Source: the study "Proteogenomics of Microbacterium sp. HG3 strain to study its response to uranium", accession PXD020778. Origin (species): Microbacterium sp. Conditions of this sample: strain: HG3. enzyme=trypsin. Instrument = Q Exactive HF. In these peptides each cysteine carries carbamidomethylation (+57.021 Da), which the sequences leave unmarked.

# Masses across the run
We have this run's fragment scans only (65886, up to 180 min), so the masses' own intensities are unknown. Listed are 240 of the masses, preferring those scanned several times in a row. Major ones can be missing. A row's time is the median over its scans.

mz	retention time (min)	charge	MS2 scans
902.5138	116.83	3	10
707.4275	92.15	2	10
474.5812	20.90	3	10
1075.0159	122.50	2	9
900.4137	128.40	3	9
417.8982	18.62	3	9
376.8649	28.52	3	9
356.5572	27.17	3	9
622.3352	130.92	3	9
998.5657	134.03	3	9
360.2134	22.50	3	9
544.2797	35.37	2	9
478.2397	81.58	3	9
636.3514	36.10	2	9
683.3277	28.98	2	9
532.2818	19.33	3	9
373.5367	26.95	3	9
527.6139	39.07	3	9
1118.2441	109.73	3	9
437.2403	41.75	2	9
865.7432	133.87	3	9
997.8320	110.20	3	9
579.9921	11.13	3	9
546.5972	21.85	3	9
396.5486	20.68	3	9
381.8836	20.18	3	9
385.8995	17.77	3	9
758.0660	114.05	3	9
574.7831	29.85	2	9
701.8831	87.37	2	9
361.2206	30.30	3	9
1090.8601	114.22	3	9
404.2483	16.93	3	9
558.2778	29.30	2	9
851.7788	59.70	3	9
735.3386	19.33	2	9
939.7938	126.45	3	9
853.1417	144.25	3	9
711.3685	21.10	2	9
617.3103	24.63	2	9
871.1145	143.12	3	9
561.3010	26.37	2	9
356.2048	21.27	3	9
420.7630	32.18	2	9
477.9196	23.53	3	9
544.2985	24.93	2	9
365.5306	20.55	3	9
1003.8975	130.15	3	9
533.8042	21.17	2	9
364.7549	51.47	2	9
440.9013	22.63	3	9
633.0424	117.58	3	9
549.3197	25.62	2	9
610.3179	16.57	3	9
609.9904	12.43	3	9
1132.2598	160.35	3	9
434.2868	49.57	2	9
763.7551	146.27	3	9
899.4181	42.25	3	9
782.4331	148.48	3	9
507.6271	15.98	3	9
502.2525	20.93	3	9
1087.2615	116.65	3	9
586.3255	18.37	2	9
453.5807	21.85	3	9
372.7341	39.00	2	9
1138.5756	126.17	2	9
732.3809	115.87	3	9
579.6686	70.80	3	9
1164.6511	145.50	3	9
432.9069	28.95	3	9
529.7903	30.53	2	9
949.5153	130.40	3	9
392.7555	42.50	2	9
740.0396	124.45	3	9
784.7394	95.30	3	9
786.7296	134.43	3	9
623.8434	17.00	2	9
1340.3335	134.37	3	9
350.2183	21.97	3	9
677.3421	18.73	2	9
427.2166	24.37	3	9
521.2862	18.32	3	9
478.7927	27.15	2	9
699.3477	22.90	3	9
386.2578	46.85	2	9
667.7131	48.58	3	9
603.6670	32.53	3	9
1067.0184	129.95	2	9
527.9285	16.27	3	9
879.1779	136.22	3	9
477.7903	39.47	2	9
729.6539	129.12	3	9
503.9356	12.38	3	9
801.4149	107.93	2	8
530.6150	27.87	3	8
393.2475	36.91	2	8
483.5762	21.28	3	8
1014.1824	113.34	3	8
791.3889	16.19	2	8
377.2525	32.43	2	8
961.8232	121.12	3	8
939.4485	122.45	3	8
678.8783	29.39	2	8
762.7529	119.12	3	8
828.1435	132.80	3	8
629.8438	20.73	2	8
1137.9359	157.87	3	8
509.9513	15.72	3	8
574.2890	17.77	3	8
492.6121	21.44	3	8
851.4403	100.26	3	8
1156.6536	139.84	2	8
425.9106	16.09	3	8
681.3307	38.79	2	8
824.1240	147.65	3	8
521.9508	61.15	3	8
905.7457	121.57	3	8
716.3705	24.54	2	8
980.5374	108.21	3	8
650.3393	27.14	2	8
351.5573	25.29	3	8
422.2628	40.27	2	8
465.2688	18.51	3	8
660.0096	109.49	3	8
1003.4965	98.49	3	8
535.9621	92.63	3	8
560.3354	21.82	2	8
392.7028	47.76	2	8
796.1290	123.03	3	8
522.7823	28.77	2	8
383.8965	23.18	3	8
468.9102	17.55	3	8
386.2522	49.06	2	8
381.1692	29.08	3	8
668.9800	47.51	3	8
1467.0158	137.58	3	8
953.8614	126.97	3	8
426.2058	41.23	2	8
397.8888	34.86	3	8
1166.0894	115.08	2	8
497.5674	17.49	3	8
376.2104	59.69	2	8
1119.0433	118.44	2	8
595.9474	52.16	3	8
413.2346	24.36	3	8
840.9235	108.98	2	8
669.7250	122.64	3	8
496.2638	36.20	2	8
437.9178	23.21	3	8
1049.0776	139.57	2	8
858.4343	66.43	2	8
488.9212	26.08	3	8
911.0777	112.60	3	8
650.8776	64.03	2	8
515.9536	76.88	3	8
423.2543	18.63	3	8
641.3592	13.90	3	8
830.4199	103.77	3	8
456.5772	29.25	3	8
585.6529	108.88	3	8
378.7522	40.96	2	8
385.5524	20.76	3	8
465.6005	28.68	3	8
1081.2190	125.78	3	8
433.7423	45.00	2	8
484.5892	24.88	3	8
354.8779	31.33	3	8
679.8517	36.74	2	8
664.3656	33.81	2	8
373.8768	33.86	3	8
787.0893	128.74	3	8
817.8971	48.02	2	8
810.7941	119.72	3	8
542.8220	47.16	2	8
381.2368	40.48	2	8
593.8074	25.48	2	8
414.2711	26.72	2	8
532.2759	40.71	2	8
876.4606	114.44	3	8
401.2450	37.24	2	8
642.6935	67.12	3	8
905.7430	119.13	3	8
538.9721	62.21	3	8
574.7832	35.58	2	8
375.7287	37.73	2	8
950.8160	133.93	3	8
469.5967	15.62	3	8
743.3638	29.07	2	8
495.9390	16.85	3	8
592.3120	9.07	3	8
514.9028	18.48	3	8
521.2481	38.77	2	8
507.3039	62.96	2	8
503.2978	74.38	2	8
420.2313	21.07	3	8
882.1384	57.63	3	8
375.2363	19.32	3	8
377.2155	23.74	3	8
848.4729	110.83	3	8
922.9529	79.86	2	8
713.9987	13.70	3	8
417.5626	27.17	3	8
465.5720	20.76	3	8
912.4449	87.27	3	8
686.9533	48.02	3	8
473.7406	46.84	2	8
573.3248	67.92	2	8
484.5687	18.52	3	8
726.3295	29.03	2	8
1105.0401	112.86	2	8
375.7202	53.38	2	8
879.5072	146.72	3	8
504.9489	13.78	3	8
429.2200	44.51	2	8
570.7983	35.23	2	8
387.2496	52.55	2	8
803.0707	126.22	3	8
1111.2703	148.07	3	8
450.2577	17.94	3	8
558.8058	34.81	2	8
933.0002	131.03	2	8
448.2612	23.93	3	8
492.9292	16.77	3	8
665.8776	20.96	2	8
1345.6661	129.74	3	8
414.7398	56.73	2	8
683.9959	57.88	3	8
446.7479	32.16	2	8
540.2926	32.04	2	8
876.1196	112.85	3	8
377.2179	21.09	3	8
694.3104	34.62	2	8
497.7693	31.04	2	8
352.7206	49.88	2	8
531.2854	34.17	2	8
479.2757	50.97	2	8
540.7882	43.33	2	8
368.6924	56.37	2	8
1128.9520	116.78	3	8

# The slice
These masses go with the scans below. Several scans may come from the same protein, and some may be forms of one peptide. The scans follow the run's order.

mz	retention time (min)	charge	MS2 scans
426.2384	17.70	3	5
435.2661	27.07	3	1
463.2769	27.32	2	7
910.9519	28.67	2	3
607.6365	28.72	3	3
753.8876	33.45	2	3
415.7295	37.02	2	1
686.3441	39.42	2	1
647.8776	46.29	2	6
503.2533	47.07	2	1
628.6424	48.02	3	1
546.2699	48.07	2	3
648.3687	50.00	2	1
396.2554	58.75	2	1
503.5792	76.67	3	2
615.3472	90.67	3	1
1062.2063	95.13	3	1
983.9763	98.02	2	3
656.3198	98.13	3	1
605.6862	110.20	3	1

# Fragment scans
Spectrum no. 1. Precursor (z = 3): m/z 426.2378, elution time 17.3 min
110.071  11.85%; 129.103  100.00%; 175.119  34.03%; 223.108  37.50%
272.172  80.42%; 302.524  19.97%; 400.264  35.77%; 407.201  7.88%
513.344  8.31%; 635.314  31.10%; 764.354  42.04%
Matched peaks: 175.119: y1 | 223.108: a2 | 272.172: y2 | 400.264: y3 | 407.201: b3 | 513.344: y4 | 635.314: b5 | 764.354: b6
Likeliest peptide: SYRLDEIKPR (confidence 99%)

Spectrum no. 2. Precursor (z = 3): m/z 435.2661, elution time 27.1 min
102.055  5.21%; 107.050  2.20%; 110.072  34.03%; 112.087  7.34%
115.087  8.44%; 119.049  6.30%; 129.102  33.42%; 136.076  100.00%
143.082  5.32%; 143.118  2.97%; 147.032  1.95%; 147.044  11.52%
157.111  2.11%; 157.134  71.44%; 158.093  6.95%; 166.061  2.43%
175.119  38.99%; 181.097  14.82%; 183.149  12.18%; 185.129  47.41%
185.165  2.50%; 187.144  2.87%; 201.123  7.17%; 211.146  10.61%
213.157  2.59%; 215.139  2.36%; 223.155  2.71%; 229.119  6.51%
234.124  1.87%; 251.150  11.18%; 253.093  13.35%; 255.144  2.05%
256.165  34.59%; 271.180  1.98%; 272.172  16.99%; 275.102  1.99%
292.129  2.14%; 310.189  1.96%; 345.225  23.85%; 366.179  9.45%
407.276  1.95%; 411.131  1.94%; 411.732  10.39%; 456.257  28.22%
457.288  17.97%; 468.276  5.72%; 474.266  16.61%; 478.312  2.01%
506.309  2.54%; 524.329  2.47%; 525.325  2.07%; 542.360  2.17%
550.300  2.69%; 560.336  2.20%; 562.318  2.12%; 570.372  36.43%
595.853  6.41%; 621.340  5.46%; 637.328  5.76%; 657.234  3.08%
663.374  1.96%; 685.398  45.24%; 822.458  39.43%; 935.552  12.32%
Matched peaks: 110.072: imm(H) | 112.087: imm(R-NH3) | 115.087: int AA-CO | 143.082: int AA | 157.134: a2 | 158.093: y1-NH3 | 175.119: y1 | 185.129: b2 | 201.123: int DI-CO | 223.155: int LH-CO | 229.119: int DI | 251.150: int LH | 253.093: int HD | 255.144: y2-NH3 | 256.165: b3 | 272.172: y2 | 366.179: int LHD | 411.732: y7^2 | 457.288: y4 | 468.276: y8^2 | 560.336: y10^2 | 570.372: y5 | 595.853: y11^2 | 685.398: y6 | 822.458: y7
Likeliest peptide: IAALLHDIGKPR (confidence 99%)

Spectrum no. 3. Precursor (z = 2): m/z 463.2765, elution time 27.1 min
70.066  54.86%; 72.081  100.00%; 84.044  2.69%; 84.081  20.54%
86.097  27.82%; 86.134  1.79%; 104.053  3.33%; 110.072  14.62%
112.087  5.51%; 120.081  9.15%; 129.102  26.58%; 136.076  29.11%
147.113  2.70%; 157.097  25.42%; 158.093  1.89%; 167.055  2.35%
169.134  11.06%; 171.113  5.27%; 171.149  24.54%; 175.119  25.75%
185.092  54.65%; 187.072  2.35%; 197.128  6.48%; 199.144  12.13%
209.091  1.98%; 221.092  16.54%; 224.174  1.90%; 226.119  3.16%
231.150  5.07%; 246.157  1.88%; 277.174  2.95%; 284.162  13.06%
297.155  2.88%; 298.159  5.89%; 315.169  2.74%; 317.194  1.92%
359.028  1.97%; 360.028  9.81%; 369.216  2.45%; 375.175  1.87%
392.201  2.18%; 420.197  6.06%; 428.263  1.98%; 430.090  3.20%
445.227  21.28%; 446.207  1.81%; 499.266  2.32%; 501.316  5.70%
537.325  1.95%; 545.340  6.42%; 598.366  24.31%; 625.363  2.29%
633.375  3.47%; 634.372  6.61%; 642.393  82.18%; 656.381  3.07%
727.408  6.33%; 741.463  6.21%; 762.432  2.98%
Matched peaks: 70.066: imm(P) | 72.081: imm(V) | 86.097: imm(L/I) | 112.087: imm(R-NH3) | 157.097: a2 | 158.093: y1-NH3 | 169.134: int PV-CO | 175.119: y1 | 185.092: b2 | 197.128: int PV | 284.162: b3 | 369.216: int PGTL | 545.340: y5 | 625.363: y6-NH3 | 642.393: y6 | 741.463: y7
Likeliest peptide: SPVPGTLVR (confidence 95%)

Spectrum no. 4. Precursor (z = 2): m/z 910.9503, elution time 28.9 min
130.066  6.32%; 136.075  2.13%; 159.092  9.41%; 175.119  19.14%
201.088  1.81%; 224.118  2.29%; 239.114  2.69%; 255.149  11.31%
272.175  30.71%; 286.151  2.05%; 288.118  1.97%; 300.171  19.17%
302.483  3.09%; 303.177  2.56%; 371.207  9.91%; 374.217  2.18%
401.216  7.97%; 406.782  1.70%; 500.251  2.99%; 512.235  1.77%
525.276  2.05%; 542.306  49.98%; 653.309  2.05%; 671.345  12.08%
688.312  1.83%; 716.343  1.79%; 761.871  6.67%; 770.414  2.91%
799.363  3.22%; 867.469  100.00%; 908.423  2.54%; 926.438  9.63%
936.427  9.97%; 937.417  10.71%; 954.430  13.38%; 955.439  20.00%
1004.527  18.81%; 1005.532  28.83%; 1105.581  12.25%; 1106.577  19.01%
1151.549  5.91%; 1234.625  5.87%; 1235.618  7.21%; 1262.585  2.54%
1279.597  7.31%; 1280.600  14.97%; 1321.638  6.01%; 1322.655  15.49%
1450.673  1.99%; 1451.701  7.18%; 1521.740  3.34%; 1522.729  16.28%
Matched peaks: 159.092: imm(W) | 175.119: y1 | 201.088: int AE | 239.114: int TH | 272.175: a2 | 286.151: y2-NH3 | 288.118: int AES | 300.171: b2 | 303.177: y2 | 371.207: b3 | 374.217: y3 | 500.251: b4 | 525.276: y5-NH3 | 542.306: y5 | 671.345: y6 | 770.414: y7 | 799.363: b7-H2O | 867.469: y8 | 926.438: a8 | 936.427: b8-H2O | 954.430: b8 | 1004.527: y9 | 1105.581: y10 | 1234.625: y11 | 1235.618: y11+i | 1279.597: b11 | 1321.638: y12 | 1450.673: y13 | 1521.740: y14
Likeliest peptide: WLAESETHPVEPAAQR (confidence 99%)

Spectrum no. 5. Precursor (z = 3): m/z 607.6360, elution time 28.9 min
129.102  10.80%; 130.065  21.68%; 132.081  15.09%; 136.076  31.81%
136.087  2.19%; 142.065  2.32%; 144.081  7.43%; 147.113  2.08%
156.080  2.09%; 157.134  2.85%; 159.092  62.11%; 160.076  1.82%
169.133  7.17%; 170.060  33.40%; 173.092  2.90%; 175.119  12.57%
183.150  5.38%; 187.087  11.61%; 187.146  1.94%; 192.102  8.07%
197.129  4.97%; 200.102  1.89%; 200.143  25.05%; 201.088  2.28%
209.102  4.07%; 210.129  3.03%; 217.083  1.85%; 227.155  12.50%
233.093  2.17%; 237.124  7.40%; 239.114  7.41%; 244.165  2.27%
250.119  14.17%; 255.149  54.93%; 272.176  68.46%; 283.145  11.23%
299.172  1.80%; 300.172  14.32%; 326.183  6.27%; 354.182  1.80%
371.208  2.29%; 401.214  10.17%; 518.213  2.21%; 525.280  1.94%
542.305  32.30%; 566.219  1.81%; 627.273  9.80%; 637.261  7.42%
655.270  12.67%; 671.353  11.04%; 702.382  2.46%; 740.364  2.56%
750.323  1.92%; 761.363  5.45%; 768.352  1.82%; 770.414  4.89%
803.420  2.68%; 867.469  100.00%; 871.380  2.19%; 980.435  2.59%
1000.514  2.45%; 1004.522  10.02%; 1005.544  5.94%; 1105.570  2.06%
Same neutral mass as scan 4, in a different charge state and at about the same time. The peaks in common include scan 4's b3, y1, y5, y6, y7, y8, y9 and y10.
Matched peaks: 159.092: imm(W) | 169.133: int PV-CO | 173.092: int AE-CO | 175.119: y1 | 197.129: int PV | 200.102: int AQ | 201.088: int AE | 217.083: int ES | 239.114: int TH | 272.176: a2 | 300.172: b2 | 371.208: b3 | 525.280: y5-NH3 | 542.305: y5 | 671.353: y6 | 761.363: y14^2 | 770.414: y7 | 867.469: y8 | 1004.522: y9 | 1105.570: y10
Likeliest peptide: WLAESETHPVEPAAQR (confidence 99%)

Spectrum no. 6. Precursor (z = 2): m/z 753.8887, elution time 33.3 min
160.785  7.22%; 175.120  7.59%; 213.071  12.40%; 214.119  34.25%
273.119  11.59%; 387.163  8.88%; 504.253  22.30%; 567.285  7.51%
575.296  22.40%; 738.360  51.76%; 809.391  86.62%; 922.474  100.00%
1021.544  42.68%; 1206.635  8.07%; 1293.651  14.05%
Matched peaks: 175.120: y1 | 214.119: b2 | 273.119: int SGQ | 387.163: int NSGQ | 504.253: y5 | 567.285: b6-H2O | 575.296: y6 | 738.360: y7 | 809.391: y8 | 922.474: y9 | 1021.544: y10 | 1206.635: y12 | 1293.651: y13
Likeliest peptide: VNSGQVIAYAGNTGR (confidence 99%)

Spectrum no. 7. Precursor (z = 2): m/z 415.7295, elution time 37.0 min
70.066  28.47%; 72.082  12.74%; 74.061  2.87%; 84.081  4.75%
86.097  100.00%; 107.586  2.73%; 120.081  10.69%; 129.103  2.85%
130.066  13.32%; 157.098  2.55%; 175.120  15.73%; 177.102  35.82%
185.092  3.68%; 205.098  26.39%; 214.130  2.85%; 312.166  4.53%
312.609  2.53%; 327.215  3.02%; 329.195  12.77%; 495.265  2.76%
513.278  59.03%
Matched peaks: 70.066: imm(P) | 86.097: imm(L/I) | 120.081: imm(F) | 157.098: int PS-CO | 175.120: y1 | 177.102: a2 | 185.092: int PS | 205.098: b2 | 214.130: y2-H2O | 312.166: y3-NH3 | 329.195: y3 | 495.265: y5-H2O | 513.278: y5
Likeliest peptide: GFLPSPGR (confidence 95%)

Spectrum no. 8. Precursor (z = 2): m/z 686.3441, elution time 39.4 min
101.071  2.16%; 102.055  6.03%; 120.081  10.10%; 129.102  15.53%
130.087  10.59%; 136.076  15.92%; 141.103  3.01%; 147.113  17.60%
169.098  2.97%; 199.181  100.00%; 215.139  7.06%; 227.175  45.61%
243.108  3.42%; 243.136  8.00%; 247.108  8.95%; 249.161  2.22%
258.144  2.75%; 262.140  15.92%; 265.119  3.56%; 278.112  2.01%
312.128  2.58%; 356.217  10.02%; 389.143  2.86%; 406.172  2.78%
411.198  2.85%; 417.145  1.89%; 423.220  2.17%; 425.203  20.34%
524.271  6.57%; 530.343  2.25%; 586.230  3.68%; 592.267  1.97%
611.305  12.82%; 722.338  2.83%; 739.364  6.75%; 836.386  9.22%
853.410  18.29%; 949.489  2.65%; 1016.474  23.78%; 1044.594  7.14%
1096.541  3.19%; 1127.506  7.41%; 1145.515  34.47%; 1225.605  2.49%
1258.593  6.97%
Matched peaks: 101.071: imm(Q) | 102.055: imm(E) | 129.102: y1-H2O | 130.087: y1-NH3 | 136.076: imm(Y) | 147.113: y1 | 199.181: a2 | 215.139: int LE-CO | 227.175: b2 | 243.108: int NQ | 243.136: int LE | 262.140: y2 | 278.112: int YN | 356.217: b3 | 406.172: int YNQ | 425.203: y3 | 524.271: y4 | 611.305: y5 | 722.338: y6-NH3 | 739.364: y6 | 836.386: y7-NH3 | 853.410: y7 | 1016.474: y8 | 1127.506: y9-H2O | 1145.515: y9 | 1258.593: y10
Likeliest peptide: LLEYNQSVYDK (confidence 99%)

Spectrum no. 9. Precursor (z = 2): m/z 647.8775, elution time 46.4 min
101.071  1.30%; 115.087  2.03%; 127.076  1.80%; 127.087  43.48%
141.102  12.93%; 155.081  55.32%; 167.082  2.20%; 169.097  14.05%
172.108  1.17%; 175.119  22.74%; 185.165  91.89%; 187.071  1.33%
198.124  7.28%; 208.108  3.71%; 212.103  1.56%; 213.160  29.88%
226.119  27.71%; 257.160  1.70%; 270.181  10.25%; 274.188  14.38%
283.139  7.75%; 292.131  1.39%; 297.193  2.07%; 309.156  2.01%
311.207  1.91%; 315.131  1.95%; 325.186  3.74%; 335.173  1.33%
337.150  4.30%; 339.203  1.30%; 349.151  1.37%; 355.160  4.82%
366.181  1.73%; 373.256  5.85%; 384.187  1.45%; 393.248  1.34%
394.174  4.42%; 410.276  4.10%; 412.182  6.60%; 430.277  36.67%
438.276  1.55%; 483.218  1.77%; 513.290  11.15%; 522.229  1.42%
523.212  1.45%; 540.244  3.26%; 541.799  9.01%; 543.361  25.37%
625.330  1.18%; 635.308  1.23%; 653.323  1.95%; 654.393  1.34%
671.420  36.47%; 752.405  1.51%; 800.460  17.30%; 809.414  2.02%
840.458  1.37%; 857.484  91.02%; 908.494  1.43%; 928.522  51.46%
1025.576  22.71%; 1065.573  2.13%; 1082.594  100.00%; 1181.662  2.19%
Matched peaks: 101.071: imm(Q) | 127.087: int GP-CO | 141.102: int PA-CO | 155.081: int GP | 169.097: int PA | 175.119: y1 | 185.165: a2 | 187.071: int GE | 213.160: b2 | 226.119: int GPA | 257.160: y2-NH3 | 270.181: b3 | 274.188: y2 | 283.139: int GPAG | 315.131: int GEQ | 325.186: int VGPA | 355.160: int PAGE | 373.256: y3 | 410.276: a5 | 430.277: y4 | 438.276: b5 | 483.218: int PAGEQ | 513.290: y10^2 | 541.799: y11^2 | 543.361: y5 | 654.393: y6-NH3 | 671.420: y6 | 800.460: y7 | 840.458: y8-NH3 | 857.484: y8 | 928.522: y9 | 1025.576: y10 | 1065.573: y11-NH3 | 1082.594: y11 | 1181.662: y12
Likeliest peptide: LVGPAGEQIGVVR (confidence 99%)

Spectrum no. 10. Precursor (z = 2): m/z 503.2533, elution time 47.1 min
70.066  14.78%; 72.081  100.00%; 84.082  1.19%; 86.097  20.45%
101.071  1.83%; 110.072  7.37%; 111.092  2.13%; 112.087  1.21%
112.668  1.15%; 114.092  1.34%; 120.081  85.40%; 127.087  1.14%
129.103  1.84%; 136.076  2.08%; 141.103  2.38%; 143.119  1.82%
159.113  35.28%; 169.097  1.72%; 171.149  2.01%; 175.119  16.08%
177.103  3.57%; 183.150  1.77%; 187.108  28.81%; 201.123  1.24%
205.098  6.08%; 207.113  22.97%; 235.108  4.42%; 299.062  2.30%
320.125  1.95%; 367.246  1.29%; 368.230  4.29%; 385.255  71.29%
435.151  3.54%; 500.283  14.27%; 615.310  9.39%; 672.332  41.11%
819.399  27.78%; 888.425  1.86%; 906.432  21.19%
Matched peaks: 70.066: imm(P) | 72.081: imm(V) | 86.097: imm(L/I) | 112.087: imm(R-NH3) | 120.081: imm(F) | 159.113: a2 | 169.097: b2-H2O | 175.119: y1 | 177.103: int FG-CO | 187.108: b2 | 205.098: int FG | 207.113: int SF-CO | 235.108: int SF | 320.125: int FGD | 367.246: y3-H2O | 368.230: y3-NH3 | 385.255: y3 | 435.151: int FGDD | 500.283: y4 | 615.310: y5 | 672.332: y6 | 819.399: y7 | 888.425: y8-H2O | 906.432: y8
Likeliest peptide: VSFGDDPLR (confidence 99%)

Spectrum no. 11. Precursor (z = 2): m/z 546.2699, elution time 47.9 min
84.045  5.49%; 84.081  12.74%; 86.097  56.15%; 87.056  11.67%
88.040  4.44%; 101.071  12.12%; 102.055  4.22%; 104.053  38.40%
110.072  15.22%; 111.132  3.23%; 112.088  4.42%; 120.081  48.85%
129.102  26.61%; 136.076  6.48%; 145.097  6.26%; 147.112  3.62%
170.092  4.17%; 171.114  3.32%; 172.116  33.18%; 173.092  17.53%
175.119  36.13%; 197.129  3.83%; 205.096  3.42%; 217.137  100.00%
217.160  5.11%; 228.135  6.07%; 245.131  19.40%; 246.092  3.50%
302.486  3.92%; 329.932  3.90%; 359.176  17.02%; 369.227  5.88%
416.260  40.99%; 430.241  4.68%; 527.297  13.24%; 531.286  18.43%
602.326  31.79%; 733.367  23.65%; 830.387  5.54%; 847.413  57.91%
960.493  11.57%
Matched peaks: 86.097: imm(L/I) | 87.056: imm(N) | 88.040: imm(D) | 104.053: imm(M) | 112.088: imm(R-NH3) | 171.114: int GL | 175.119: y1 | 217.137: a2 | 228.135: int LN | 245.131: b2 | 246.092: int NM | 359.176: b3 | 416.260: y4 | 531.286: y5 | 602.326: y6 | 733.367: y7 | 830.387: y8-NH3 | 847.413: y8 | 960.493: y9
Likeliest peptide: MLNMADGLAR (confidence 99%)

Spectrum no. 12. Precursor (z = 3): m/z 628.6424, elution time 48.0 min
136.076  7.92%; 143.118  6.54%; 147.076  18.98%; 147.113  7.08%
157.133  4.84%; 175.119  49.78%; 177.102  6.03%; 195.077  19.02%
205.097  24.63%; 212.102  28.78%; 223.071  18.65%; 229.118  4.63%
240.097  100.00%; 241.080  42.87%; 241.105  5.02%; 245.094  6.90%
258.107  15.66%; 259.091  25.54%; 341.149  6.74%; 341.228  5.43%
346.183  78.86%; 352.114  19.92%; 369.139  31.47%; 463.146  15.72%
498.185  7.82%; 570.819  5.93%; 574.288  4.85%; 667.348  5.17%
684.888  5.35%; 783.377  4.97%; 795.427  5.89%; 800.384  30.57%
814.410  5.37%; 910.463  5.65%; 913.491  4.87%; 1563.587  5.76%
Matched peaks: 175.119: y1 | 229.118: int LD | 240.097: b2-H2O | 241.080: b2-NH3 | 258.107: b2 | 259.091: int EE | 341.228: int AIR | 346.183: y3 | 369.139: b3-H2O | 498.185: b4-H2O | 570.819: y10^2 | 574.288: y5 | 783.377: y7-NH3 | 800.384: y7
Likeliest peptide: EQEELDAIRPELDGNR (confidence 80%) / EQEEIDAIRPELDGNR (confidence 10%)
The sequence fits with Ile and with Leu.

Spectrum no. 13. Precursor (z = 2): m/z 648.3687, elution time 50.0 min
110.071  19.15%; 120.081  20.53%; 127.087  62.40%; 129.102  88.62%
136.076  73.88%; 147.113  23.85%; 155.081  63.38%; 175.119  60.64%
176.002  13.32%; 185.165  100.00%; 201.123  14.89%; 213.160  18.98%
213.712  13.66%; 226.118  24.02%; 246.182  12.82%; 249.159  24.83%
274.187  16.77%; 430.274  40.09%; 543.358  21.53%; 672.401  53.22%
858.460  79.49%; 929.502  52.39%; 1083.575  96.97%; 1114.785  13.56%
Relative to scan 9, this peptide measures about 0.98 Da heavier. The peaks in common include that scan's b2, y1, y2, y4 and y5. Moved by the same mass: scan 9's y6 to 672.401, y8 to 858.460, y9 to 929.502, y11 to 1083.575.
Matched peaks: 127.087: int GP-CO | 155.081: int GP | 175.119: y1 | 185.165: a2 | 213.160: b2 | 226.118: int GPA | 274.187: y2 | 430.274: y4 | 543.358: y5 | 672.401: y6 | 858.460: y8 | 929.502: y9 | 1083.575: y11
Likeliest peptide: LVGPAGEQ[Deamidated]IGVVR (confidence 99%)

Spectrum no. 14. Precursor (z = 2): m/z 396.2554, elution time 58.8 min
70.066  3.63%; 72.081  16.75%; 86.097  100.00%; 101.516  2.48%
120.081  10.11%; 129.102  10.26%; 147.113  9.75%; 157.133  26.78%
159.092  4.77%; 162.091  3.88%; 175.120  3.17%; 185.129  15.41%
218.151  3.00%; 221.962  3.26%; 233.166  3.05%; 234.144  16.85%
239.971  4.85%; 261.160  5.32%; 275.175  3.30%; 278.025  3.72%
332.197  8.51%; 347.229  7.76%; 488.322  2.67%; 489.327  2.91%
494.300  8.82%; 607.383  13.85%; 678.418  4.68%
Matched peaks: 86.097: imm(L/I) | 120.081: imm(F) | 129.102: y1-H2O | 147.113: y1 | 157.133: a2 | 185.129: b2 | 233.166: int LF-CO | 234.144: y2 | 261.160: int LF | 332.197: int ALF | 347.229: y3 | 494.300: y4 | 607.383: y5 | 678.418: y6
Likeliest peptide: LALFLSK (confidence 99%)

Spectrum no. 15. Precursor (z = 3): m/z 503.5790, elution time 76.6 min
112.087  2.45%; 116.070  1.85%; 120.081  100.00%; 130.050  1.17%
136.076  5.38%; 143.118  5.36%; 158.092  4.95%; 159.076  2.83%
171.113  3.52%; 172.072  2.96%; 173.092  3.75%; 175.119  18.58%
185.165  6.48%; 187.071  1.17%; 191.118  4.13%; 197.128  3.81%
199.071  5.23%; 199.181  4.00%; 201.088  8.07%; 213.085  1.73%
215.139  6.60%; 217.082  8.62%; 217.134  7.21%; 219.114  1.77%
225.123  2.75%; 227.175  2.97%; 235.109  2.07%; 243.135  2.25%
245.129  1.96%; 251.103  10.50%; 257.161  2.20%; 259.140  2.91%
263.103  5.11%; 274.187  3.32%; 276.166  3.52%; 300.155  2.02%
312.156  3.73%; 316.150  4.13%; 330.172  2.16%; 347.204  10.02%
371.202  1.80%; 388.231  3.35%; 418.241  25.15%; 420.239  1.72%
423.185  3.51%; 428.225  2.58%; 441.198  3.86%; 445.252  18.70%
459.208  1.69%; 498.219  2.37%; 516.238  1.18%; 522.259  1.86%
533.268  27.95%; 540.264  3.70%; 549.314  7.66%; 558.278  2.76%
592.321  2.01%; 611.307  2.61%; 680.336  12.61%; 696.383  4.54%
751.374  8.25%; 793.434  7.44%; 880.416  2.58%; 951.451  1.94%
Matched peaks: 112.087: imm(R-NH3) | 120.081: imm(F) | 143.118: int VA-CO | 158.092: y1-NH3 | 159.076: int DA-CO | 171.113: int VA | 173.092: int AT | 175.119: y1 | 187.071: int DA | 191.118: int AF-CO | 199.071: int SE-H2O | 201.088: int AE | 215.139: a2 | 217.082: int SE | 219.114: int AF | 225.123: b2-H2O | 235.109: int FD-CO | 243.135: b2 | 259.140: y2-NH3 | 263.103: int FD | 276.166: y2 | 300.155: int EVA | 312.156: b3-H2O | 316.150: int SEV | 347.204: y3 | 418.241: y4 | 441.198: b4-H2O | 459.208: b4 | 516.238: y5-NH3 | 533.268: y5 | 540.264: b5-H2O | 558.278: b5 | 611.307: b6-H2O | 680.336: y6 | 751.374: y7 | 880.416: y8 | 951.451: y9
Likeliest peptide: ELSEVAEAFDAATR (confidence 99%)

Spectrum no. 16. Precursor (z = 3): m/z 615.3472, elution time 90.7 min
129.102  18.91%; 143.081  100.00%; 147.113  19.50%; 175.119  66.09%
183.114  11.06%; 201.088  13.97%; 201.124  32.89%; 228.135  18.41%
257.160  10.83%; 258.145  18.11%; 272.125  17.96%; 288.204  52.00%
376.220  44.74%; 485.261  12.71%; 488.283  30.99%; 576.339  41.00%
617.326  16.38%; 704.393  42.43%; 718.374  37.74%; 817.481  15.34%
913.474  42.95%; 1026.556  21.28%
Matched peaks: 129.102: y1-H2O | 143.081: b2 | 147.113: y1 | 183.114: int SL-H2O | 201.088: int AE | 201.124: int SL | 257.160: y2-H2O | 258.145: y2-NH3 | 272.125: b3 | 376.220: y3 | 576.339: y5 | 704.393: y6 | 817.481: y7 | 913.474: b9 | 1026.556: b10
Likeliest peptide: AAEVSRIEGLIQSLTQK isolated at M+1 (confidence 99%)

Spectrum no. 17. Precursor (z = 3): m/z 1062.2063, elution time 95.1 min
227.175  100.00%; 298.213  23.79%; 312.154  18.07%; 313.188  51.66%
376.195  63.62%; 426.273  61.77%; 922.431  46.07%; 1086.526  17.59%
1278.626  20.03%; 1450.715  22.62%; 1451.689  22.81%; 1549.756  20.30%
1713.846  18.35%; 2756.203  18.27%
Matched peaks: 227.175: b2 | 298.213: b3 | 312.154: int PDV | 313.188: int LAQ | 376.195: y3 | 426.273: b4 | 922.431: y8 | 1278.626: y11 | 1450.715: y13 | 1549.756: y14
Likeliest peptide: LLAQLTSNTAPDVFYVGDDKIGQFVDSNR isolated at M+1 (confidence 85%) / something unlisted (confidence 15%)

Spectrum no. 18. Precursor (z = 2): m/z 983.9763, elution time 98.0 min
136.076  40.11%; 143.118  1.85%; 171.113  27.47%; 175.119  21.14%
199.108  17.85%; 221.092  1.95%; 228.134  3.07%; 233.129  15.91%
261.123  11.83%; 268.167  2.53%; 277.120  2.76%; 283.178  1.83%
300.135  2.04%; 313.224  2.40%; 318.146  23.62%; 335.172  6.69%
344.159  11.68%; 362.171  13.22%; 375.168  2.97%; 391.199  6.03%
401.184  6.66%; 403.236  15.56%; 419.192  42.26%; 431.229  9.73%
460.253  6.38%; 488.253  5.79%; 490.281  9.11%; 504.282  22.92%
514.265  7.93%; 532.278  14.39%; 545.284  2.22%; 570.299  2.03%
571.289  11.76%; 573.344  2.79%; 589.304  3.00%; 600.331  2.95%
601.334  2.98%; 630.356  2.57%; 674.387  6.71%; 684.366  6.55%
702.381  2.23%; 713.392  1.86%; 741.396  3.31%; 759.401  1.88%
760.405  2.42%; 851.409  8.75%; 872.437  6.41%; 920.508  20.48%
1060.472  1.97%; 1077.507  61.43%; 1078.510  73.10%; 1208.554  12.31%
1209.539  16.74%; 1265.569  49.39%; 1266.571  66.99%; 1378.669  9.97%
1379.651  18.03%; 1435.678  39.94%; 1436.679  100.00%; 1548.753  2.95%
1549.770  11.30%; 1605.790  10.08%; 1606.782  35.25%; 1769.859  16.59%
Matched peaks: 136.076: imm(Y) | 171.113: a2 | 175.119: y1 | 199.108: b2 | 221.092: int YG | 228.134: int GIG | 233.129: int PY-CO | 261.123: int PY | 318.146: int PYG | 344.159: b3-H2O | 362.171: b3 | 391.199: a4 | 401.184: b4-H2O | 419.192: b4 | 431.229: int PYGI | 488.253: int PYGIG | 490.281: y4 | 504.282: a5 | 514.265: b5-H2O | 532.278: b5 | 571.289: b6-H2O | 589.304: b6 | 601.334: int PYGIGL | 674.387: a7 | 684.366: b7-H2O | 702.381: b7 | 741.396: b8-H2O | 759.401: b8 | 851.409: y7 | 872.437: b9-H2O | 1060.472: y9-NH3 | 1077.507: y9 | 1078.510: y9+i | 1208.554: y10 | 1265.569: y11 | 1266.571: y11+i | 1378.669: y12 | 1435.678: y13 | 1548.753: y14 | 1605.790: y15
Likeliest peptide: TPYGIGLGMPETMEMALR (confidence 99%)

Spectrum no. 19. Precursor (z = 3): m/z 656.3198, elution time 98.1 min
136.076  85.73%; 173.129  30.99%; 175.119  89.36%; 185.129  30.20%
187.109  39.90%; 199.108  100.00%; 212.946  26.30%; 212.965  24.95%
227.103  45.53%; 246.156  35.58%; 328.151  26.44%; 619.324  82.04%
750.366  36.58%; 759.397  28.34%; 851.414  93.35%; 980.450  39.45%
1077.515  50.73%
The same neutral mass as scan 18, in a different charge state and at about the same time. The peaks in common include scan 18's b2, b8, y1, y7 and y9.
Matched peaks: 136.076: imm(Y) | 175.119: y1 | 185.129: int AL | 199.108: b2 | 227.103: int PE | 328.151: int PET | 619.324: y5 | 750.366: y6 | 759.397: b8 | 851.414: y7 | 980.450: y8 | 1077.515: y9
Likeliest peptide: TPYGIGLGMPETMEMALR (confidence 90%)

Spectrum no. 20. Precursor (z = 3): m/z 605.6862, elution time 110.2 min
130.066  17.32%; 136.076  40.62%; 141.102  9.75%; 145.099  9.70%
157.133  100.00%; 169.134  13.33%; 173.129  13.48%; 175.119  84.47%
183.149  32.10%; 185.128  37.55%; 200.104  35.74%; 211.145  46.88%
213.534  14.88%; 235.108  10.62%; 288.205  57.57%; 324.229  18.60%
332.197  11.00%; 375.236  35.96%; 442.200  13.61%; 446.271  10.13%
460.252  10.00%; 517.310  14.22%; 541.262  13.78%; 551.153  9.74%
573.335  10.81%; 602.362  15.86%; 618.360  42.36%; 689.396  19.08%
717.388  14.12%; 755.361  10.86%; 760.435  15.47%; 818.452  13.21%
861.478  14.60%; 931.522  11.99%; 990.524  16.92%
Matched peaks: 157.133: a2 | 175.119: y1 | 183.149: int PL-CO | 185.128: b2 | 211.145: int PL | 288.205: y2 | 324.229: int PLL | 332.197: b3 | 446.271: y4 | 517.310: y5 | 618.360: y6 | 689.396: y7 | 760.435: y8 | 861.478: y9 | 990.524: y10
Likeliest peptide: AIFAPLLVETAATASALR (confidence 99%)

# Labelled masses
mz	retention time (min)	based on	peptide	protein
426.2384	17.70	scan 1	SYRLDEIKPR	Coenzyme F420-0:L-glutamate ligase (A0ACD4BAV2)
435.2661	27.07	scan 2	IAALLHDIGKPR	CCA tRNA nucleotidyltransferase (A0AAD3WZQ4)
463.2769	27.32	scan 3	SPVPGTLVR	biotin carboxylase (A0A4Y4B8A4)
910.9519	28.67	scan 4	WLAESETHPVEPAAQR	-
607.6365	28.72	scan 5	WLAESETHPVEPAAQR	-
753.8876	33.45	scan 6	VNSGQVIAYAGNTGR	M23 family metallopeptidase (A0AAD3X0R0)
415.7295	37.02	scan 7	GFLPSPGR	biotin carboxylase (A0A4Y4B8A4)
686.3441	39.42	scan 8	LLEYNQSVYDK	M23 family metallopeptidase (A0AAD3X0R0)
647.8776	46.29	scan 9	LVGPAGEQIGVVR	infC
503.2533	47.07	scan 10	VSFGDDPLR	CCA tRNA nucleotidyltransferase (A0AAD3WZQ4)
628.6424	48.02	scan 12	EQEELDAIRPELDGNR (I or L uncertain)	a variant or close relative of CCA tRNA nucleotidyltransferase (A0AAD3WZQ4)
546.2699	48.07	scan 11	MLNMADGLAR	CCA tRNA nucleotidyltransferase (A0AAD3WZQ4)
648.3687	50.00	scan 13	LVGPAGEQ[Deamidated]IGVVR	infC
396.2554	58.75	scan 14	LALFLSK	Coenzyme F420-0:L-glutamate ligase (A0ACD4BAV2)
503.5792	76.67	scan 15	ELSEVAEAFDAATR	biotin carboxylase (A0A4Y4B8A4)
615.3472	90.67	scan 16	AAEVSRIEGLIQSLTQK isolated at M+1	M23 family metallopeptidase (A0AAD3X0R0)
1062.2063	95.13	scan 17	LLAQLTSNTAPDVFYVGDDKIGQFVDSNR isolated at M+1	-
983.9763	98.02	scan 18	TPYGIGLGMPETMEMALR	Coenzyme F420-0:L-glutamate ligase (A0ACD4BAV2)
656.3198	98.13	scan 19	TPYGIGLGMPETMEMALR	Coenzyme F420-0:L-glutamate ligase (A0ACD4BAV2)
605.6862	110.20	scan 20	AIFAPLLVETAATASALR	-

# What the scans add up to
- Scans 1, 14, 18 and 19: 3 peptides of Coenzyme F420-0:L-glutamate ligase (NMQ05_08385, A0ACD4BAV2, Microbacterium maritypicum). These scans cover residues 67-76, 78-84 and 89-106 of its 231 residues.
- Scans 2, 10, 11 and 12: 4 peptides of CCA tRNA nucleotidyltransferase (F6W70_17030, A0AAD3WZQ4, Microbacterium maritypicum) or of its close relatives.
- Scans 3, 7 and 15: 3 peptides of biotin carboxylase (MLI01_15450, A0A4Y4B8A4, Microbacterium maritypicum). These scans cover residues 181-194, 354-361 and 516-524 of its 579 residues.
- Scans 6, 8 and 16: 3 peptides of M23 family metallopeptidase (F6W70_12450, A0AAD3X0R0, Microbacterium maritypicum). These scans cover residues 85-101, 192-202 and 408-422 of its 452 residues.